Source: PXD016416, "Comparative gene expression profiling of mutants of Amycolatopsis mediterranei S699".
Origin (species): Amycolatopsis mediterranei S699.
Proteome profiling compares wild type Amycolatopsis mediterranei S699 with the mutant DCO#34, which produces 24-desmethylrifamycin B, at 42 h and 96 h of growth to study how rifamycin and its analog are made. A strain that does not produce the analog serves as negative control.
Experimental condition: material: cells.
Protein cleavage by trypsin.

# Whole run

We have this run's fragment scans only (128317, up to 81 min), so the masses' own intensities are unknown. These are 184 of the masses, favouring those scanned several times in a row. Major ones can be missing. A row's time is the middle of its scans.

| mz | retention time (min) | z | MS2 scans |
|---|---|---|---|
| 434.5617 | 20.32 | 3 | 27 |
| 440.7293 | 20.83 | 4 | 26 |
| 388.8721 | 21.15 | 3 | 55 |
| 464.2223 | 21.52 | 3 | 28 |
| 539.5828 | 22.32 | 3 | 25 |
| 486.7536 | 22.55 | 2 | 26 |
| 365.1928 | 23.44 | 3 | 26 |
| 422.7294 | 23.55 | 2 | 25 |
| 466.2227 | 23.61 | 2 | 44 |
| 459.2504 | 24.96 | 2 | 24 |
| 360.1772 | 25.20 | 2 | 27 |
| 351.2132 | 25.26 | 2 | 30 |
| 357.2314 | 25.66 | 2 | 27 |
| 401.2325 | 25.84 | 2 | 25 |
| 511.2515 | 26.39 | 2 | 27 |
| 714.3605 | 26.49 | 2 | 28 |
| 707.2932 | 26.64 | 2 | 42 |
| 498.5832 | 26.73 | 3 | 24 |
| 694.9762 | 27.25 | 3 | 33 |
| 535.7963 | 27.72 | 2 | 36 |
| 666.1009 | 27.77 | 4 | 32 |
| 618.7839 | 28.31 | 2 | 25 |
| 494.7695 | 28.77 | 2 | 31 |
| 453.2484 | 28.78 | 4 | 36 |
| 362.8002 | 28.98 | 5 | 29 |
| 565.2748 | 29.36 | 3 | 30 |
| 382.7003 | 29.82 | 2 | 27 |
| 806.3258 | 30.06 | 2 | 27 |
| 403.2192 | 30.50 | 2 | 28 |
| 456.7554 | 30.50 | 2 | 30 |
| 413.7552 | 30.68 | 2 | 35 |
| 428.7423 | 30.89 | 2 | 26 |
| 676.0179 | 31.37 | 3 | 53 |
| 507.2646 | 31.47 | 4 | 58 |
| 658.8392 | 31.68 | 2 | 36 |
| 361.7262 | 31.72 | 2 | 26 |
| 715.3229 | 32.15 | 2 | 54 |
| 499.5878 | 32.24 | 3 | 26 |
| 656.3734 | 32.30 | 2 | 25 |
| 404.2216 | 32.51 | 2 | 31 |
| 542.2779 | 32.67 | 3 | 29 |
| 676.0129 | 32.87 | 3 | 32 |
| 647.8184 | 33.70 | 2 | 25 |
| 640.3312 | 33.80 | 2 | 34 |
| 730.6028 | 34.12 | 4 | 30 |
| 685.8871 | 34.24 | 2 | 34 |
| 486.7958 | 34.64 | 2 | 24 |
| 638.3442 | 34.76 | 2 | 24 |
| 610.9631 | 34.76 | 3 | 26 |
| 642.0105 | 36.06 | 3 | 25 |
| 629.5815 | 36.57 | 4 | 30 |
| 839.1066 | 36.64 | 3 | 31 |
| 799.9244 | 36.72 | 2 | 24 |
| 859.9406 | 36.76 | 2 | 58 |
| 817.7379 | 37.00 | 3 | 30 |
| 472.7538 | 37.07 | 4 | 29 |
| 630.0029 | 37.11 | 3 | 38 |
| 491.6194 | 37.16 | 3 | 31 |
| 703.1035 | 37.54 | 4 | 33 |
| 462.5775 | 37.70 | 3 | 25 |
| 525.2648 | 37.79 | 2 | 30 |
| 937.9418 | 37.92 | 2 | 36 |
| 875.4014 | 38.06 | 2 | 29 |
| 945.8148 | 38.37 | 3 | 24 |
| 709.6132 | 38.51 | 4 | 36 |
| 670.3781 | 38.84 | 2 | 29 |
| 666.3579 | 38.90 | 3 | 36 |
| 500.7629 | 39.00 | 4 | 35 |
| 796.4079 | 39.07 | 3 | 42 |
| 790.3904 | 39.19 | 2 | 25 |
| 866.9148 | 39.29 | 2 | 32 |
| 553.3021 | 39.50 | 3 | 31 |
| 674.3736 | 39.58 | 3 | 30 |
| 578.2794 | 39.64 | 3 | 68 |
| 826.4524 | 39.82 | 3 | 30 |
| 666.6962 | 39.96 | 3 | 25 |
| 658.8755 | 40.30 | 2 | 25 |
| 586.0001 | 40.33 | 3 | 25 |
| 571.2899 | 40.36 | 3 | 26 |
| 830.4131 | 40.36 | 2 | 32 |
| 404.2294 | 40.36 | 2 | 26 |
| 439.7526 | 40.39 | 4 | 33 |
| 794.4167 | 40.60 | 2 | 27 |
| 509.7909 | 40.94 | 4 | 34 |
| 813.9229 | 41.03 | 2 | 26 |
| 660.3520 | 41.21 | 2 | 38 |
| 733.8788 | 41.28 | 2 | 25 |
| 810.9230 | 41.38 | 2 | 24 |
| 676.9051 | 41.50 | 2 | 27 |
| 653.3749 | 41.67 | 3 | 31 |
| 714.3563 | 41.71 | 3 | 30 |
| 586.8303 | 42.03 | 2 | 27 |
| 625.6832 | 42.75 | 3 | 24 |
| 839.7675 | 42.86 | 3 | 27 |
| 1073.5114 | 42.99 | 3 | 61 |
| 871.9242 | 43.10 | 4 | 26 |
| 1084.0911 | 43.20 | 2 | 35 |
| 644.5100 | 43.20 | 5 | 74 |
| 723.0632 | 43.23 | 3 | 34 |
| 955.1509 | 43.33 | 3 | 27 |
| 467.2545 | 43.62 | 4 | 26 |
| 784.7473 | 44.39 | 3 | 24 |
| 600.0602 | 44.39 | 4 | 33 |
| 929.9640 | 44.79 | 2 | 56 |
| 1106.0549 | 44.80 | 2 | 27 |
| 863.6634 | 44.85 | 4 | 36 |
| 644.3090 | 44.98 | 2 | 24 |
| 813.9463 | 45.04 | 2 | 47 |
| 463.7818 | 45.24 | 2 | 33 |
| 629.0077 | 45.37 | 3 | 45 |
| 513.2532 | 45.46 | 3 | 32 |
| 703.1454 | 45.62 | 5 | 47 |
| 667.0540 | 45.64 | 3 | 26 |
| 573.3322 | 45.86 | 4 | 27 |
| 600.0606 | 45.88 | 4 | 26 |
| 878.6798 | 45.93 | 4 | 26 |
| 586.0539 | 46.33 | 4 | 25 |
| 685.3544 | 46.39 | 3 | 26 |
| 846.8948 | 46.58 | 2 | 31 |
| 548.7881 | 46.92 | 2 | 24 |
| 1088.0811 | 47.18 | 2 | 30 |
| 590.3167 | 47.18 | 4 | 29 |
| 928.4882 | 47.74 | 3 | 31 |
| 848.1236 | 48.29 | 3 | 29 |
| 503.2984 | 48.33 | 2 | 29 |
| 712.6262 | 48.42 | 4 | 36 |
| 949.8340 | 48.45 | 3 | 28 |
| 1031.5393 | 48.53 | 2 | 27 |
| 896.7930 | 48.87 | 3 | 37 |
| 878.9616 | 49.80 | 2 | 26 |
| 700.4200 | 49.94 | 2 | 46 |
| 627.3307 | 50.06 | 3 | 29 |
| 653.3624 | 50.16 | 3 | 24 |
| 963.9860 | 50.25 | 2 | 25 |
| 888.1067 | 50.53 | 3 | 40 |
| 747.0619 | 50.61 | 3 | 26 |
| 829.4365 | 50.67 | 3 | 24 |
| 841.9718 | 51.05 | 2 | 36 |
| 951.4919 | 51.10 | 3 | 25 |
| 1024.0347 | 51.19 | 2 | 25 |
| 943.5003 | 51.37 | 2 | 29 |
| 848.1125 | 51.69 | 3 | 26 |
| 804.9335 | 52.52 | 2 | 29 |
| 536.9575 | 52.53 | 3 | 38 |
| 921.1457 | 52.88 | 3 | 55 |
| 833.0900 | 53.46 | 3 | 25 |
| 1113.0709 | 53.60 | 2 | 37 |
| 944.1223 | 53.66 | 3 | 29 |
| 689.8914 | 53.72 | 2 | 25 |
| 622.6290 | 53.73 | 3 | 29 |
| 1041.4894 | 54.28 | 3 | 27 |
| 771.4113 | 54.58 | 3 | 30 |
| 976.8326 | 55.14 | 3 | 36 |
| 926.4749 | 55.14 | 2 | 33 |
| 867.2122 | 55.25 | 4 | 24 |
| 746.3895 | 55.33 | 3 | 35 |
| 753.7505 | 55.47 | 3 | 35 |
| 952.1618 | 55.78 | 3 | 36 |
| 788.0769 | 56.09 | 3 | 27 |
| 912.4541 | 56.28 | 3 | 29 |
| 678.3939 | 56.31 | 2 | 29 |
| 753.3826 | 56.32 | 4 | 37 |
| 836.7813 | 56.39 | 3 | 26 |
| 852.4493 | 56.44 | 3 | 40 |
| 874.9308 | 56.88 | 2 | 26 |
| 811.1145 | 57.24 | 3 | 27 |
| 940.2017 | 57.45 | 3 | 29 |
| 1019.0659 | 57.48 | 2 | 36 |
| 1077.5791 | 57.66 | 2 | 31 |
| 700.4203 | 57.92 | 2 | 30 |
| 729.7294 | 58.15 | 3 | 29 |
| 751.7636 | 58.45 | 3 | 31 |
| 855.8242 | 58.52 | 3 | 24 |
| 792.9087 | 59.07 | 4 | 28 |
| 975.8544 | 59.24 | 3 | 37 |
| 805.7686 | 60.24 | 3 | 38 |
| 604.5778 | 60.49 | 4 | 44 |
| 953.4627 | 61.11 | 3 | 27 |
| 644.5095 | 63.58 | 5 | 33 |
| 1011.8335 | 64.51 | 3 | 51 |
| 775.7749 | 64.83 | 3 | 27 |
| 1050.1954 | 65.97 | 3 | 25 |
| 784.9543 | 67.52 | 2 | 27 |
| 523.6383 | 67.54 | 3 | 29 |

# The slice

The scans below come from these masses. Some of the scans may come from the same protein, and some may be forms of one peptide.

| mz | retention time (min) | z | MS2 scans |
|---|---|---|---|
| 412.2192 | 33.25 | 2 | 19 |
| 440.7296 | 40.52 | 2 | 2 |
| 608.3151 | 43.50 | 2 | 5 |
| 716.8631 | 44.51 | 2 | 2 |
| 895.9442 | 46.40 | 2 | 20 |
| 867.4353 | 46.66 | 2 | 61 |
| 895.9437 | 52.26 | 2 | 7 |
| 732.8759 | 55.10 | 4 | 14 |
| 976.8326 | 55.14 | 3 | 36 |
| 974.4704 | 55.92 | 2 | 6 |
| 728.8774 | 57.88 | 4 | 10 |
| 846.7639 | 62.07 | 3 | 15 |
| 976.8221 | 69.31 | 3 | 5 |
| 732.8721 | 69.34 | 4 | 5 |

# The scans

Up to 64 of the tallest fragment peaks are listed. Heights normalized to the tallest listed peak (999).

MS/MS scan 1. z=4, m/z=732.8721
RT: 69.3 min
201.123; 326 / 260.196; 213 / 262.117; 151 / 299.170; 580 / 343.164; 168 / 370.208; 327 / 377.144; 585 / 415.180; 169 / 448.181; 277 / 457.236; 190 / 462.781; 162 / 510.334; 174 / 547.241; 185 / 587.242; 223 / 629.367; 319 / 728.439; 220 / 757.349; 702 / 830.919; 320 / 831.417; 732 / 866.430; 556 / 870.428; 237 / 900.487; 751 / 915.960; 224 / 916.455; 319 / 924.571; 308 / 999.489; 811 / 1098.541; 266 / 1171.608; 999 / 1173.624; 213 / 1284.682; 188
Peptide matches:
* AVQASGQDIEVVAFNDLGDVATM(ox)AHLLK, probability 0.99
What each peak is: y11 at 1171.608, b10 at 999.489, y8 at 900.487, b8 at 757.349, int FND at 377.144, b3 at 299.170, y16²⁺ at 866.430, b4 at 370.208, y15²⁺ at 830.919, y17²⁺ M+1 at 916.455, int AFND at 448.181, b11 at 1098.541, b9 at 870.428, y17²⁺ at 915.960, y2 at 260.196, b5 at 457.236, y12 at 1284.682, y4 at 510.334, int FN at 262.117

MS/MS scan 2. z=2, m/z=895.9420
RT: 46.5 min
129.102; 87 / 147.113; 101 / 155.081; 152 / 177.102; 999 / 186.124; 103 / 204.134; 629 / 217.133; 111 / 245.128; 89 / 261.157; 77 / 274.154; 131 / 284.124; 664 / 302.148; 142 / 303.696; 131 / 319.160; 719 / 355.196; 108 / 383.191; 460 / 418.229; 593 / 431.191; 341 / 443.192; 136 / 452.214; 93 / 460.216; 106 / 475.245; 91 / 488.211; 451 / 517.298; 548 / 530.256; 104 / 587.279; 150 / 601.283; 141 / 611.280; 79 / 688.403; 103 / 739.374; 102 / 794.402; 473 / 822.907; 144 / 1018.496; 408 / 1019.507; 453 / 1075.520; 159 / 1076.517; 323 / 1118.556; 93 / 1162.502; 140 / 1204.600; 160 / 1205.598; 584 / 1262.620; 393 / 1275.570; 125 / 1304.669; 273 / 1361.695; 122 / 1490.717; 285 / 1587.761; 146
Peptide matches:
* (cam)-FPGEVSVSDEGIVVDGK, probability 0.40
* FPGE(cam)VSVSDEGIVVDGK, probability 0.30
These differ only in where the modification sits.
What each peak is (top candidate): a1 at 177.102, y3 at 319.160, int PGE at 284.124, y2 at 204.134, y4 at 418.229, y5 at 517.298, int PGEV at 383.191, y10 M+1 at 1019.507, b4 at 488.211, y10 at 1018.496, y12 at 1204.600, int PG at 155.081, b5 at 587.279, b15 at 1587.761, b2 at 302.148, a2 at 274.154, a4 at 460.216, y2-H2O at 186.124, y1 at 147.113, y1-H2O at 129.102

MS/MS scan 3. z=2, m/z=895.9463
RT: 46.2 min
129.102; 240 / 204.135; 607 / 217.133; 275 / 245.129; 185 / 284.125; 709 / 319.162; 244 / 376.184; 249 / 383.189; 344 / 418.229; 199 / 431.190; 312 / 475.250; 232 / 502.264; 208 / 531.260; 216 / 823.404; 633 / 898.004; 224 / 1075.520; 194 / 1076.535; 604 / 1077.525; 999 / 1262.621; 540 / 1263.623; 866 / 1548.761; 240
Peptide matches:
* FPGEVSVSDEGIVVD(cam)GK, probability 0.15
* FPGEVSVSD(cam)EGIVVDGK, probability 0.15
* FPGEVSVSDE(cam)GIVVDGK, probability 0.10
These differ only in where the modification sits.
What each peak is (top candidate): int PGE at 284.125, y2 at 204.135, b4 at 431.190, a2 at 217.133, y3 at 376.184, y1-H2O at 129.102, y4 at 475.250, y10 at 1075.520, b2 at 245.129

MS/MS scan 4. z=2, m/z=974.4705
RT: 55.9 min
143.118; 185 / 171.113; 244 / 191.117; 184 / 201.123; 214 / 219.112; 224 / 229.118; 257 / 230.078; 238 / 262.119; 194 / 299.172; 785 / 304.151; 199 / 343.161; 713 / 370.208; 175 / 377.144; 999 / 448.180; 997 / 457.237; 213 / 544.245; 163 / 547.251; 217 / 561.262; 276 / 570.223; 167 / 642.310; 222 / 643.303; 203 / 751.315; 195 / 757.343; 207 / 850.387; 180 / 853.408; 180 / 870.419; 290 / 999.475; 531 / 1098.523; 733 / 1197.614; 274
Compared with scan 1, this peptide measures about 980.53 Da lighter. The peaks in common include scan 1's b3, b4, b5, b8, b9, b10 and b11. Moved by the same mass: that scan's y12 to 304.151 (y3 here).
Peptide matches:
* AVQASGQDIEVVAFNDLGD, probability 0.99
What each peak is: int FND at 377.144, int AFND at 448.180, b3 at 299.172, b11 at 1098.523, int NDL at 343.161, b10 at 999.475, b9 at 870.419, b12 at 1197.614, int DI at 229.118, b2 at 171.113, int AF at 219.112, b7 at 642.310, int DI-CO at 201.123, b5 at 457.237, b8 at 757.343, y3 at 304.151, y7 at 751.315, int FN at 262.119, a2 at 143.118, int AF-CO at 191.117, b9-NH3 at 853.408, y8 at 850.387, b4 at 370.208

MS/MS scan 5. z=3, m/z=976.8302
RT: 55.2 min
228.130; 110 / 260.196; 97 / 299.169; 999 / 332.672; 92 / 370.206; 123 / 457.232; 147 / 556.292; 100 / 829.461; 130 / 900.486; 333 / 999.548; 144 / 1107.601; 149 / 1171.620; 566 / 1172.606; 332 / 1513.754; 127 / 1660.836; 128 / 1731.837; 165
The same neutral mass as scan 1, in a different charge state, but 14 min earlier. Recurring here: that scan's b3, b4, b5, y2, y8 and y11.
Peptide matches:
* AVQASGQDIEVVAFNDLGDVATM(ox)AHLLK, probability 0.90
What each peak is: b3 at 299.169, y11 at 1171.620, y8 at 900.486, y16 at 1731.837, y11-CH4SO at 1107.601, b5 at 457.232, y9 at 999.548, y7 at 829.461, y15 at 1660.836, y14 at 1513.754, b4 at 370.206, int VQ at 228.130, y2 at 260.196

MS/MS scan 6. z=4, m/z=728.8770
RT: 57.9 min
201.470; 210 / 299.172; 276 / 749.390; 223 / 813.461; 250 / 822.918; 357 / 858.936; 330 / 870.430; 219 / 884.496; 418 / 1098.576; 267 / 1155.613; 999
Compared with scan 1, the neutral mass is about 15.98 Da lighter. Shared peaks include scan 1's b3 and b9. Moved by the same mass, divided by the ion's charge: scan 1's y8 to 884.496, y11 to 1155.613, y15²⁺ to 822.918.
Peptide matches:
* AVQASGQDIEVVAFNDLGDVATMAHLLK, probability 0.90
What each peak is: y11 at 1155.613, y8 at 884.496, y15²⁺ at 822.918, b3 at 299.172, y10 at 1098.576, y7 at 813.461, y14²⁺ at 749.390, b9 at 870.430

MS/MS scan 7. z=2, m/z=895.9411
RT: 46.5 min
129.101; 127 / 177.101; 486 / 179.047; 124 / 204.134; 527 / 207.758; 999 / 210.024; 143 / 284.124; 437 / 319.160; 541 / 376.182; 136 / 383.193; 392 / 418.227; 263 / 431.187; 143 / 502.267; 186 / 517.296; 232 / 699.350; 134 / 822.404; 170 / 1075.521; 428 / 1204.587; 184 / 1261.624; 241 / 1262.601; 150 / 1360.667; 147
Peptide matches:
* FPGEVSVSD(cam)EGIVVDGK, probability 0.35
* FPGEVSVSDE(cam)GIVVDGK, probability 0.35
These differ only in where the modification sits.
What each peak is (top candidate): y3 at 319.160, y2 at 204.134, int PGE at 284.124, y10 at 1075.521, int PGEV at 383.193, y4 at 418.227, y12 at 1261.624, y5 at 517.296, y16²⁺ at 822.404, b4 at 431.187, y1-H2O at 129.101

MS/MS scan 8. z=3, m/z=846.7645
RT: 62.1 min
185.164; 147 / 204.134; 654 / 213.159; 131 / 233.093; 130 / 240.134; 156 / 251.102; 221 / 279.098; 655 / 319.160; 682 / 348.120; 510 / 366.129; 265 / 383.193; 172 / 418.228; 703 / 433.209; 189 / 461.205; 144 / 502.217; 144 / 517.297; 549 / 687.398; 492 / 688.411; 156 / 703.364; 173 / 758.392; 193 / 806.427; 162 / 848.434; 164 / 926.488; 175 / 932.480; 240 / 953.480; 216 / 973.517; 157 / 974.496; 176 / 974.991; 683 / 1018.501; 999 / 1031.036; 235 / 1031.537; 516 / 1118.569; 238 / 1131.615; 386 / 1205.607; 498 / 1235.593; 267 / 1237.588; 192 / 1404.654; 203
Peptide matches:
* YDSILGRFPGEVSVSDEGIVVDGK, probability 0.90
What each peak is: y10 at 1018.501, y4 at 418.228, y3 at 319.160, b2 at 279.098, y2 at 204.134, y5 at 517.297, b9-H2O at 1031.537, b3-H2O at 348.120, y7 at 687.398, b11 at 1235.593, b3 at 366.129, a2 at 251.102, int PGEV at 383.193, int IV-CO at 185.164, b4-H2O at 461.205, int IV at 213.159

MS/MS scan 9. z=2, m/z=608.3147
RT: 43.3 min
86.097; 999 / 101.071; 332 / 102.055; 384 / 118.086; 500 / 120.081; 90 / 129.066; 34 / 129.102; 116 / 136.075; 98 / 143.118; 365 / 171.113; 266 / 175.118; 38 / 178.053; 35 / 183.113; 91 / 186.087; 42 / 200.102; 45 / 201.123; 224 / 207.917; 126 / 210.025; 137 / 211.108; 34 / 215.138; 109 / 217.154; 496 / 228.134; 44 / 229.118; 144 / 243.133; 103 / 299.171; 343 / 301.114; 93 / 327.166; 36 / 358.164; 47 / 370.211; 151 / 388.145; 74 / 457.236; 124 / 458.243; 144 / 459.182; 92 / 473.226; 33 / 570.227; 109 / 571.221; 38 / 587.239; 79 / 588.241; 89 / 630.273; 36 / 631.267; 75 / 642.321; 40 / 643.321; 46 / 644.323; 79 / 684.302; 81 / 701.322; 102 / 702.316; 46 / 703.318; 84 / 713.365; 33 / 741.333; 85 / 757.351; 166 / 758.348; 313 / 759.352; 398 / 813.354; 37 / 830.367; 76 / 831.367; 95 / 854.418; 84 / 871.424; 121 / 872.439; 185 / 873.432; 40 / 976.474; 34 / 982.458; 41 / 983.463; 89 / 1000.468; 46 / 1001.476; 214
Against scan 4, this peptide measures about 732.31 Da lighter. Shared peaks include scan 4's b2, b3, b4, b5, b7 and b8.
Peptide matches:
* AVQASGQDIEVV, probability 0.99
What each peak is: imm. L/I at 86.097, y1 at 118.086, y2 at 217.154, imm. E at 102.055, a2 at 143.118, b3 at 299.171, imm. Q at 101.071, b2 at 171.113, b8 at 757.351, b4 at 370.211, b5 at 457.236, int GQD at 301.114, int SGQD at 388.145, b10-NH3 at 982.458, b7 at 642.321

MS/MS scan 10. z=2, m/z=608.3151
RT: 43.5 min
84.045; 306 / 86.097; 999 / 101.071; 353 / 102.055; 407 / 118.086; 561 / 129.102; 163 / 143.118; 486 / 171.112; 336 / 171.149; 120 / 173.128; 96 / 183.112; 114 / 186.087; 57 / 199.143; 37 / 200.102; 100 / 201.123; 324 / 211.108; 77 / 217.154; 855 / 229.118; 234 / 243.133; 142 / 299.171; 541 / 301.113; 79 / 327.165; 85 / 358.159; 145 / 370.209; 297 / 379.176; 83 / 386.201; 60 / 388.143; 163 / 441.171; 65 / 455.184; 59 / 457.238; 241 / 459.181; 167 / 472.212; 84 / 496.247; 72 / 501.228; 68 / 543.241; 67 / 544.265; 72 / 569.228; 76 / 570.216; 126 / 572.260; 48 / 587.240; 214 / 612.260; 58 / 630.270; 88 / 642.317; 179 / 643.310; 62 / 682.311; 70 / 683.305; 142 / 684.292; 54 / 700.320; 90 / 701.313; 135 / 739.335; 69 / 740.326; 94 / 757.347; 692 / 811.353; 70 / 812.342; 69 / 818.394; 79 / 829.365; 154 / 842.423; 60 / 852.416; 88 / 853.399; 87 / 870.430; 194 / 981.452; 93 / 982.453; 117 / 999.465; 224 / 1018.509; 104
Same precursor as scan 9 and at about the same time. Shared peaks include scan 9's b2, b3, b4, b5, b7, b8, y1 and y2.
Peptide matches:
* AVQASGQDIEVV, probability 0.99
What each peak is: imm. L/I at 86.097, y2 at 217.154, b8 at 757.347, y1 at 118.086, b3 at 299.171, a2 at 143.118, imm. E at 102.055, imm. Q at 101.071, b2 at 171.112, int DI-CO at 201.123, imm. E-H2O at 84.045, b4 at 370.209, b5 at 457.238, int DI at 229.118, b10 at 999.465, b9 at 870.430, b7 at 642.317, int SGQD at 388.143, int DIE at 358.159, int IE at 243.133, b10-NH3 at 982.453, int QA at 200.102, b8-NH3 at 740.326, b9-H2O at 852.416, b9-NH3 at 853.399, int GQD at 301.113, b6-H2O at 496.247, b8-H2O at 739.335, int VQAS at 386.201, int GQ at 186.087, y2-H2O at 199.143

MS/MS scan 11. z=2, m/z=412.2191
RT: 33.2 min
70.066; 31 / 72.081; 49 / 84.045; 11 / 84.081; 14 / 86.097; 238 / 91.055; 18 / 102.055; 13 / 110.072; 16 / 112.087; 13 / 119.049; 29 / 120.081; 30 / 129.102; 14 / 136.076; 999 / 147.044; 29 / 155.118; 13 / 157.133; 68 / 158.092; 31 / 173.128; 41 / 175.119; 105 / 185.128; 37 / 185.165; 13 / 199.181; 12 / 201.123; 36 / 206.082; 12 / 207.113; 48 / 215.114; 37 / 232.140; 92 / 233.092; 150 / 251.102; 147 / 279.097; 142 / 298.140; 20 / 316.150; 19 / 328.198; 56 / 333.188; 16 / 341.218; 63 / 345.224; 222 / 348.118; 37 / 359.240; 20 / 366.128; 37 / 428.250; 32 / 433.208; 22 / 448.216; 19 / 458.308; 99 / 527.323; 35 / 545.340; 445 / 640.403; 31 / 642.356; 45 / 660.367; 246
Peptide matches:
* YDSILGR, probability 0.99
What each peak is: imm. Y at 136.076, y5 at 545.340, y6 at 660.367, imm. L/I at 86.097, y3 at 345.224, a2 at 251.102, b2 at 279.097, y1 at 175.119, y4 at 458.308, y2 at 232.140, y3-NH3 at 328.198, y6-H2O at 642.356, int SI-CO at 173.128, b3 at 366.128, y2-NH3 at 215.114, b3-H2O at 348.118, int SI at 201.123, y1-NH3 at 158.092, int DSI-H2O at 298.140, int DSI at 316.150, imm. R-NH3 at 112.087

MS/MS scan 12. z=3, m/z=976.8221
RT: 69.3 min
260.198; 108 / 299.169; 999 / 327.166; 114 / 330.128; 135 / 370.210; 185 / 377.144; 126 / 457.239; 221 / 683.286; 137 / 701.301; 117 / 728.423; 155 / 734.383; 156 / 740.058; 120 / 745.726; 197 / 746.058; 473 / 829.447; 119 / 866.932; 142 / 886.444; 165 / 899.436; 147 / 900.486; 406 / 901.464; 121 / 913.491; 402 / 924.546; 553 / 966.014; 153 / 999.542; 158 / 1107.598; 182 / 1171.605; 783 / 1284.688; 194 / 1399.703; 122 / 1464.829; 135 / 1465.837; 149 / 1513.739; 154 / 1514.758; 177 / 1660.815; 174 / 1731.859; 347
The same neutral mass as scan 1, in a different charge state and at about the same time. Shared peaks include scan 1's b3, b4, b5, y2, y8, y11 and y12.
Peptide matches:
* AVQASGQDIEVVAFNDLGDVATM(ox)AHLLK, probability 0.90
What each peak is: b3 at 299.169, y11 at 1171.605, y8 at 900.486, y16 at 1731.859, b5 at 457.239, y12 at 1284.688, b4 at 370.210, y15 at 1660.815, y9 at 999.542, y6 at 728.423, y14 at 1513.739, int FND at 377.144, y13 at 1399.703, y7 at 829.447, y2 at 260.198

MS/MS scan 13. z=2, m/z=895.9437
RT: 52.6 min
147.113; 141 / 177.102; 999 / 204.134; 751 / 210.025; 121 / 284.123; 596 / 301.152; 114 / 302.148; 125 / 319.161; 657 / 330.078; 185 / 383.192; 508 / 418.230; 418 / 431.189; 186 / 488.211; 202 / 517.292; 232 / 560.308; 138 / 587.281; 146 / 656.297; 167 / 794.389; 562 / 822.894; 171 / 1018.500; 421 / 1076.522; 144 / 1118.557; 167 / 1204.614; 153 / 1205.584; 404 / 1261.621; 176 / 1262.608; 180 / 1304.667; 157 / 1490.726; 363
Compared with scan 8, this peptide measures about 747.40 Da lighter. Shared peaks include scan 8's y2, y3, y4, y5 and y10.
Peptide matches:
* (cam)-FPGEVSVSDEGIVVDGK, probability 0.65
* FPGE(cam)VSVSDEGIVVDGK, probability 0.05
These differ only in where the modification sits.
What each peak is (top candidate): a1 at 177.102, y2 at 204.134, y3 at 319.161, int PGE at 284.123, int PGEV at 383.192, y10 at 1018.500, y4 at 418.230, y5 at 517.292, b4 at 488.211, b6-H2O at 656.297, y12 at 1204.614, b5 at 587.281, y1 at 147.113, b2 at 302.148, y3-H2O at 301.152

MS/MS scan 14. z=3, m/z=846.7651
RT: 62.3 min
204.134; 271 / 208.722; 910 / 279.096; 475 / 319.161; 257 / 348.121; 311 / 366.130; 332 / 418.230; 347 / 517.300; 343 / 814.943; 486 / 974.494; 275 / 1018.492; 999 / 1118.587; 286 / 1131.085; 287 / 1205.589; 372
Same precursor as scan 8 and at about the same time. Recurring here: scan 8's b2, b3, y2, y3, y4 and y5.
Peptide matches:
* YDSILGRFPGEVSVSDEGIVVDGK, probability 0.90
What each peak is: b2 at 279.096, y4 at 418.230, y5 at 517.300, b3 at 366.130, b3-H2O at 348.121, y2 at 204.134, y3 at 319.161

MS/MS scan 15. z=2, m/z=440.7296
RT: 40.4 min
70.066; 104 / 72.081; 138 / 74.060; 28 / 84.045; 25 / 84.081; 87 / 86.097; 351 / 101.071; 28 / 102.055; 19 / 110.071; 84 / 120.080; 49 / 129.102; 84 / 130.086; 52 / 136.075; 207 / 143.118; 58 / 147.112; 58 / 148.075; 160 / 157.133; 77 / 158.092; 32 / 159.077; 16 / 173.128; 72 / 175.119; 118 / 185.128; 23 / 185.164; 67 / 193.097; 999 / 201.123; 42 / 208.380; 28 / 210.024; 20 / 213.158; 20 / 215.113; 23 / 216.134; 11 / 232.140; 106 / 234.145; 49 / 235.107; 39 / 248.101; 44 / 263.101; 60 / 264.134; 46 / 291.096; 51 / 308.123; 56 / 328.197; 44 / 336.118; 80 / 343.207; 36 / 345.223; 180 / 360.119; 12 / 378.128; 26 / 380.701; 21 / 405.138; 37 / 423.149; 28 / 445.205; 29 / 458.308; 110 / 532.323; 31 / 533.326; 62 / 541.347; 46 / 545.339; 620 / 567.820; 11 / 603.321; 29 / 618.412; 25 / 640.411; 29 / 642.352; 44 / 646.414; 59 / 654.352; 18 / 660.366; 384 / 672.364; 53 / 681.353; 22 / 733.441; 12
Compared with scan 11, this peptide measures about 57.02 Da heavier. Shared peaks include that scan's y1, y2, y3, y4, y5 and y6. Shifted by that mass: that scan's b2 to 336.118, b3 to 423.149.
Peptide matches:
* (cam)-YDSILGR, probability 0.75
What each peak is: a1 at 193.097, y5 at 545.339, y6 at 660.366, imm. L/I at 86.097, imm. Y at 136.075, y3 at 345.223, y1 at 175.119, y4 at 458.308, y2 at 232.140, b2 at 336.118, int SI-CO at 173.128, a2 at 308.123, y3-NH3 at 328.197, y6-H2O at 642.352, int SI at 201.123, b3-H2O at 405.138, y1-NH3 at 158.092, b3 at 423.149, y2-NH3 at 215.113

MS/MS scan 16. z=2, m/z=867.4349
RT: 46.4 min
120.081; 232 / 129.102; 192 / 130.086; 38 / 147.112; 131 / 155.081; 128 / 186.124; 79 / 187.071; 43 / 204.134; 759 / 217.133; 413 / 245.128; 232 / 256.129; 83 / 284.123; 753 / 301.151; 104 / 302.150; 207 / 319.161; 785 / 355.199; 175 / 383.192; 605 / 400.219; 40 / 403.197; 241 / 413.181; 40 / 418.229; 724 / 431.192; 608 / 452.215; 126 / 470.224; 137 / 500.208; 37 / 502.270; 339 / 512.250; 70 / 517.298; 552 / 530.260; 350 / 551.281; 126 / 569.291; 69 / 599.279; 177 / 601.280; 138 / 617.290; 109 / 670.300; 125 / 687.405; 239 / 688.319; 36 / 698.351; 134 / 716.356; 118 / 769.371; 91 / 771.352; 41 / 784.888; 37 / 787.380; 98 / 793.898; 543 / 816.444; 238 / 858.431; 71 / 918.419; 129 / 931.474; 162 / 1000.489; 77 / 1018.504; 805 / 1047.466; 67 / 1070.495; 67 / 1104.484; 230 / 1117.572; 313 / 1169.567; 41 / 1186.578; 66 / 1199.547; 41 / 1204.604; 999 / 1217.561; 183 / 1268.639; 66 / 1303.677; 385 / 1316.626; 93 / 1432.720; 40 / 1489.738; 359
Compared with scan 8, the neutral mass is about 804.42 Da lighter. The peaks in common include that scan's y2, y3, y4, y5, y7 and y10.
Peptide matches:
* FPGEVSVSDEGIVVDGK, probability 0.99
What each peak is: y12 at 1204.604, y10 at 1018.504, y3 at 319.161, y2 at 204.134, int PGE at 284.123, y4 at 418.229, b4 at 431.192, int PGEV at 383.192, y5 at 517.298, y16²⁺ at 793.898, a2 at 217.133, y13 at 1303.677, y15 at 1489.738, b5 at 530.260, y11 at 1117.572, a4 at 403.197, y7 at 687.405, y8 at 816.444, imm. F at 120.081, b2 at 245.128, b11 at 1104.484, b3 at 302.150, y1-H2O at 129.102, b12 at 1217.561, b6-H2O at 599.279, y9 at 931.474, int PGEVS at 470.224, b7-H2O at 698.351, y1 at 147.112, b9 at 918.419, int PG at 155.081, b7 at 716.356, b6 at 617.290, y3-H2O at 301.151, b13 at 1316.626, y2-H2O at 186.124, y10-H2O at 1000.489, prec-H2O²⁺ at 858.431, b5-H2O at 512.250, int PGEVSV at 569.291, b10 at 1047.466, int GE at 187.071, b12-H2O at 1199.547, b4-H2O at 413.181, y14 at 1432.720, y4-H2O at 400.219, y1-NH3 at 130.086, y16-H2O²⁺ at 784.888

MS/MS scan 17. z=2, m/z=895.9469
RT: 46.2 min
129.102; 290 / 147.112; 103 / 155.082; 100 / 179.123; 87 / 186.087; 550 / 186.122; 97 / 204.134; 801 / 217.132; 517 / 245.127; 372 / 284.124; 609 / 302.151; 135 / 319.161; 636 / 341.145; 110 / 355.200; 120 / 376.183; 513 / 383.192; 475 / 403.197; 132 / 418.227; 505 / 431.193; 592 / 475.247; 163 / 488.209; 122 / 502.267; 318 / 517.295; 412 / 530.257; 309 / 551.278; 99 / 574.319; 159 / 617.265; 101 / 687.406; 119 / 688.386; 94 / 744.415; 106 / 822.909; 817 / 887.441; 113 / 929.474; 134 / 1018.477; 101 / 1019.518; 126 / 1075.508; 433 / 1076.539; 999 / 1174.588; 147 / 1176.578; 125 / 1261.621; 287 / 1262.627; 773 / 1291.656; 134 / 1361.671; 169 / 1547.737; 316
Peptide matches:
* FPGEVSVSD(cam)EGIVVDGK, probability 0.30
* FPGEVSVSDE(cam)GIVVDGK, probability 0.30
* FPGEVSVSDEGIVVD(cam)GK, probability 0.10
These differ only in where the modification sits.
What each peak is (top candidate): y2 at 204.134, y3 at 319.161, int PGE at 284.124, b4 at 431.193, a2 at 217.132, y4 at 418.227, int PGEV at 383.192, y10 at 1075.508, y5 at 517.295, b2 at 245.127, a5 at 502.267, b5 at 530.257, y1-H2O at 129.102, y12 at 1261.621, y11 at 1174.588, b3 at 302.151, a4 at 403.197, y7 at 687.406, y1 at 147.112, int PG at 155.082, y2-H2O at 186.122

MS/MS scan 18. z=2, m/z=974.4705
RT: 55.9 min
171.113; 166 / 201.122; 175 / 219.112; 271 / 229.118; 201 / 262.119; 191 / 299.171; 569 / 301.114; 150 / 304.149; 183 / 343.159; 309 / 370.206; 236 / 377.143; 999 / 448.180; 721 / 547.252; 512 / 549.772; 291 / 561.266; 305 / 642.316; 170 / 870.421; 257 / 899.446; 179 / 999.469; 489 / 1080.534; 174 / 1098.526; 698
Same precursor as scan 4 and at about the same time. Shared peaks include that scan's b2, b3, b4, b7, b9, b10, b11 and y3.
Peptide matches:
* AVQASGQDIEVVAFNDLGD, probability 0.90
What each peak is: int FND at 377.143, int AFND at 448.180, b11 at 1098.526, b3 at 299.171, b10 at 999.469, int NDL at 343.159, int AF at 219.112, b9 at 870.421, b4 at 370.206, int DI at 229.118, int FN at 262.119, y3 at 304.149, int DI-CO at 201.122, b11-H2O at 1080.534, b7 at 642.316, b2 at 171.113, int GQD at 301.114

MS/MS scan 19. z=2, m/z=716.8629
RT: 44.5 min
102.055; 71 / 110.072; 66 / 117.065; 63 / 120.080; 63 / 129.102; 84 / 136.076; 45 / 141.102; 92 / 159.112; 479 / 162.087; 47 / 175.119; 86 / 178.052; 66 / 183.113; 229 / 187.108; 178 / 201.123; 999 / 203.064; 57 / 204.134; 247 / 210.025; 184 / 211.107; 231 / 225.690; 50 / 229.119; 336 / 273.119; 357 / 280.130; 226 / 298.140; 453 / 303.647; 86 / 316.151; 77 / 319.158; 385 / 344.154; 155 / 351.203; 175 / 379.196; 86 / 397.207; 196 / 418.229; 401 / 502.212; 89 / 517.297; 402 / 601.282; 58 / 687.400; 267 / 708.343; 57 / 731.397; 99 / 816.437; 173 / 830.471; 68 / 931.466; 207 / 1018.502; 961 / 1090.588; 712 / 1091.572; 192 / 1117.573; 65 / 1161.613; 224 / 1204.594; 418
Against scan 16, this peptide measures about 301.14 Da lighter. Recurring here: scan 16's y4, y5, y7, y8, y9, y10, y11 and y12. Moved by the same mass: that scan's b5 to 229.119 (b2 here), b6 to 316.151 (b3 here).
Peptide matches:
* EVSVSDEGIVVDGK, probability 0.99
What each peak is: a2 at 201.123, y10 at 1018.502, b3-H2O at 298.140, y12 at 1204.594, y5 at 517.297, y4 at 418.229, y3 at 319.158, b2 at 229.119, y7 at 687.400, y2 at 204.134, b2-H2O at 211.107, y9 at 931.466, b4-H2O at 397.207, y2-NH3 at 187.108, y8 at 816.437, y1-H2O at 129.102, b3 at 316.151, a1 at 102.055, y11 at 1117.573, prec-NH3²⁺ at 708.343, int SD at 203.064

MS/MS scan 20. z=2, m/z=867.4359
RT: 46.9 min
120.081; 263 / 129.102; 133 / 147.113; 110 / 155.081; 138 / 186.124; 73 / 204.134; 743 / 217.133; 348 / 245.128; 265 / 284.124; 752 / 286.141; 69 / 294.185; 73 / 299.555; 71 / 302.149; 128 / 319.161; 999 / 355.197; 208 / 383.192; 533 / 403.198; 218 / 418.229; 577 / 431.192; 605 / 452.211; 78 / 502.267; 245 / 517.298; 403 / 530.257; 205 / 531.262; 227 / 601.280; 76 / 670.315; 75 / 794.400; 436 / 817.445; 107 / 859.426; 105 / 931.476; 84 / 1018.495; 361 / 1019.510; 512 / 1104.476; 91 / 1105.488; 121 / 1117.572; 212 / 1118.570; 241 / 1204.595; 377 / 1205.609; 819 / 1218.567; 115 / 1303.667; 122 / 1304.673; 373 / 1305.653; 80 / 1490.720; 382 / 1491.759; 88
The same precursor as scan 16 and at about the same time. The peaks in common include that scan's y3, y4, y5, y9, y10, y11, y12 and y13.
Peptide matches:
* FPGEVSVSDEGIVVDGK, probability 0.99
What each peak is: y3 at 319.161, int PGE at 284.124, y2 at 204.134, b4 at 431.192, y4 at 418.229, int PGEV at 383.192, y5 at 517.298, y12 at 1204.595, y10 at 1018.495, a2 at 217.133, b2 at 245.128, imm. F at 120.081, a5 at 502.267, y11 M+1 at 1118.570, a4 at 403.198, y11 at 1117.572, b5 at 530.257, int PG at 155.081, y1-H2O at 129.102, b3 at 302.149, y13 at 1303.667, b11 M+1 at 1105.488, y1 at 147.113, b11 at 1104.476, y9 at 931.476, y2-H2O at 186.124, int GEV at 286.141

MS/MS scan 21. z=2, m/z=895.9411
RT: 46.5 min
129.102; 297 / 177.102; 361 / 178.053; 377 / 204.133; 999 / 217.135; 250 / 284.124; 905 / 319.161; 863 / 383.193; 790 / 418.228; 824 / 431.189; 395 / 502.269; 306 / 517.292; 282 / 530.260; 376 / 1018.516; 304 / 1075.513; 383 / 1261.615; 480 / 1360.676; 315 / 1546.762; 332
Peptide matches:
* FPGEVSVSD(cam)EGIVVDGK, probability 0.35
* FPGEVSVSDE(cam)GIVVDGK, probability 0.35
These differ only in where the modification sits.
What each peak is (top candidate): y2 at 204.133, int PGE at 284.124, y3 at 319.161, y4 at 418.228, y12 at 1261.615, b4 at 431.189, y10 at 1075.513, b5 at 530.260, y15 at 1546.762, y13 at 1360.676, y1-H2O at 129.102, y5 at 517.292, a2 at 217.135

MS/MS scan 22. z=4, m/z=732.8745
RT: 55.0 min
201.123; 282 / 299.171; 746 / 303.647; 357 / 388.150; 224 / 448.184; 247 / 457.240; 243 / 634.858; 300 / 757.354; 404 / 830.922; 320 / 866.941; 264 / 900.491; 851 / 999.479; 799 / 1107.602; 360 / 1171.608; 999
Same neutral mass as scan 5, in a different charge state and at about the same time. The peaks in common include that scan's b3, b5, y8 and y11.
Peptide matches:
* AVQASGQDIEVVAFNDLGDVATM(ox)AHLLK, probability 0.90
What each peak is: y11 at 1171.608, y8 at 900.491, b10 at 999.479, b3 at 299.171, b8 at 757.354, y15²⁺ at 830.922, int AFND at 448.184, b5 at 457.240

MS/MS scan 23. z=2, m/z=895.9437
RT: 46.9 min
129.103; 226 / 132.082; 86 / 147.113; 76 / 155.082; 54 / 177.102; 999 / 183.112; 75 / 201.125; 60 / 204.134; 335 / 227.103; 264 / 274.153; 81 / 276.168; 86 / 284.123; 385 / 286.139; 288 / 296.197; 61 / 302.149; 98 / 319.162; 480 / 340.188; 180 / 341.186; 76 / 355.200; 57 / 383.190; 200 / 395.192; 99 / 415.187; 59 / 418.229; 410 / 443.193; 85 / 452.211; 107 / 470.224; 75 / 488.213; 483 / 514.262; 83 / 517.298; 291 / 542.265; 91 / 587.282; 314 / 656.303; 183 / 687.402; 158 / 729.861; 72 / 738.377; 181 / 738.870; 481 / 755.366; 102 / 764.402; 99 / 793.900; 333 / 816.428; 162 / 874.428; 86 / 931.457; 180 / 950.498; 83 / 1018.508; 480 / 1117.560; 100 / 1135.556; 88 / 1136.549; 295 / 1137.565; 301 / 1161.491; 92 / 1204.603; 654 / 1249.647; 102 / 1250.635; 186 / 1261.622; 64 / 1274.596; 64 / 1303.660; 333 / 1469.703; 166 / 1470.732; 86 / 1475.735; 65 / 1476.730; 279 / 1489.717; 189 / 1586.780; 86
Relative to scan 20, the neutral mass is about 57.02 Da heavier. Shared peaks include that scan's y3, y4, y5, y9, y10, y11, y12 and y13. Shifted by that mass: scan 20's b2 to 302.149, b4 to 488.213, b5 to 587.282, b11 to 1161.491.
Peptide matches:
* (cam)-FPGEVSVSDEGIVVDGK, probability 0.80
What each peak is: a1 at 177.102, y12 at 1204.603, b4 at 488.213, y3 at 319.162, y10 at 1018.508, y4 at 418.229, int PGE at 284.123, y2 at 204.134, y13 at 1303.660, y16²⁺ at 793.900, b5 at 587.282, y5 at 517.298, int GEV at 286.139, y1-H2O at 129.103, int PGEV at 383.190, y15 at 1489.717, b6-H2O at 656.303, y9 at 931.457, y7 at 687.402, b7-H2O at 755.366, y11 at 1117.560, b2 at 302.149, b11 at 1161.491, y16 at 1586.780, a2 at 274.153, y1 at 147.113, int PGEVS at 470.224, b12 at 1274.596, int PG at 155.082

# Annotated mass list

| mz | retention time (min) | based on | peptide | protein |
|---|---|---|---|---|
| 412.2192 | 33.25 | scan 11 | YDSILGR | Glyceraldehyde-3-phosphate dehydrogenase (A0A9R0NVE4) |
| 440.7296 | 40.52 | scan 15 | (cam)-YDSILGR (uncertain) | Glyceraldehyde-3-phosphate dehydrogenase (A0A9R0NVE4), if the peptide is right |
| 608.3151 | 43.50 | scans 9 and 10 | AVQASGQDIEVV | Glyceraldehyde-3-phosphate dehydrogenase (A0A9R0NVE4) |
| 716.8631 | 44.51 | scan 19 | EVSVSDEGIVVDGK | Glyceraldehyde-3-phosphate dehydrogenase (A0A9R0NVE4) |
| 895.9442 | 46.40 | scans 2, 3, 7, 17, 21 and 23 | (cam)-FPGEVSVSDEGIVVDGK (uncertain) | Glyceraldehyde-3-phosphate dehydrogenase (A0A9R0NVE4), if the peptide is right |
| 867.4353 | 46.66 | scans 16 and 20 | FPGEVSVSDEGIVVDGK | Glyceraldehyde-3-phosphate dehydrogenase (A0A9R0NVE4) |
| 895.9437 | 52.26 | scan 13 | (cam)-FPGEVSVSDEGIVVDGK (uncertain) | Glyceraldehyde-3-phosphate dehydrogenase (A0A9R0NVE4), if the peptide is right |
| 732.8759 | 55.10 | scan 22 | AVQASGQDIEVVAFNDLGDVATM(ox)AHLLK | Glyceraldehyde-3-phosphate dehydrogenase (A0A9R0NVE4) |
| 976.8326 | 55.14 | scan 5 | AVQASGQDIEVVAFNDLGDVATM(ox)AHLLK | Glyceraldehyde-3-phosphate dehydrogenase (A0A9R0NVE4) |
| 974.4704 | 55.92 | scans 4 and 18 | AVQASGQDIEVVAFNDLGD | Glyceraldehyde-3-phosphate dehydrogenase (A0A9R0NVE4) |
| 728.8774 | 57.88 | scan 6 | AVQASGQDIEVVAFNDLGDVATMAHLLK | Glyceraldehyde-3-phosphate dehydrogenase (A0A9R0NVE4) |
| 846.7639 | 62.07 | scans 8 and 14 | YDSILGRFPGEVSVSDEGIVVDGK | Glyceraldehyde-3-phosphate dehydrogenase (A0A9R0NVE4) |
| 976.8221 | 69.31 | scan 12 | AVQASGQDIEVVAFNDLGDVATM(ox)AHLLK | Glyceraldehyde-3-phosphate dehydrogenase (A0A9R0NVE4) |
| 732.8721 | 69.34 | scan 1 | AVQASGQDIEVVAFNDLGDVATM(ox)AHLLK | Glyceraldehyde-3-phosphate dehydrogenase (A0A9R0NVE4) |

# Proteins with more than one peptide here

- Scans 1, 4, 5, 6, 8, 9, 10, 11, 12, 14, 16, 18, 19, 20 and 22: 7 peptides of Glyceraldehyde-3-phosphate dehydrogenase (RAM_14220, A0A9R0NVE4). These scans cover residues 20-71 of its 334 residues. Scans 2, 3, 7, 13, 15, 17, 21 and 23 may belong here too.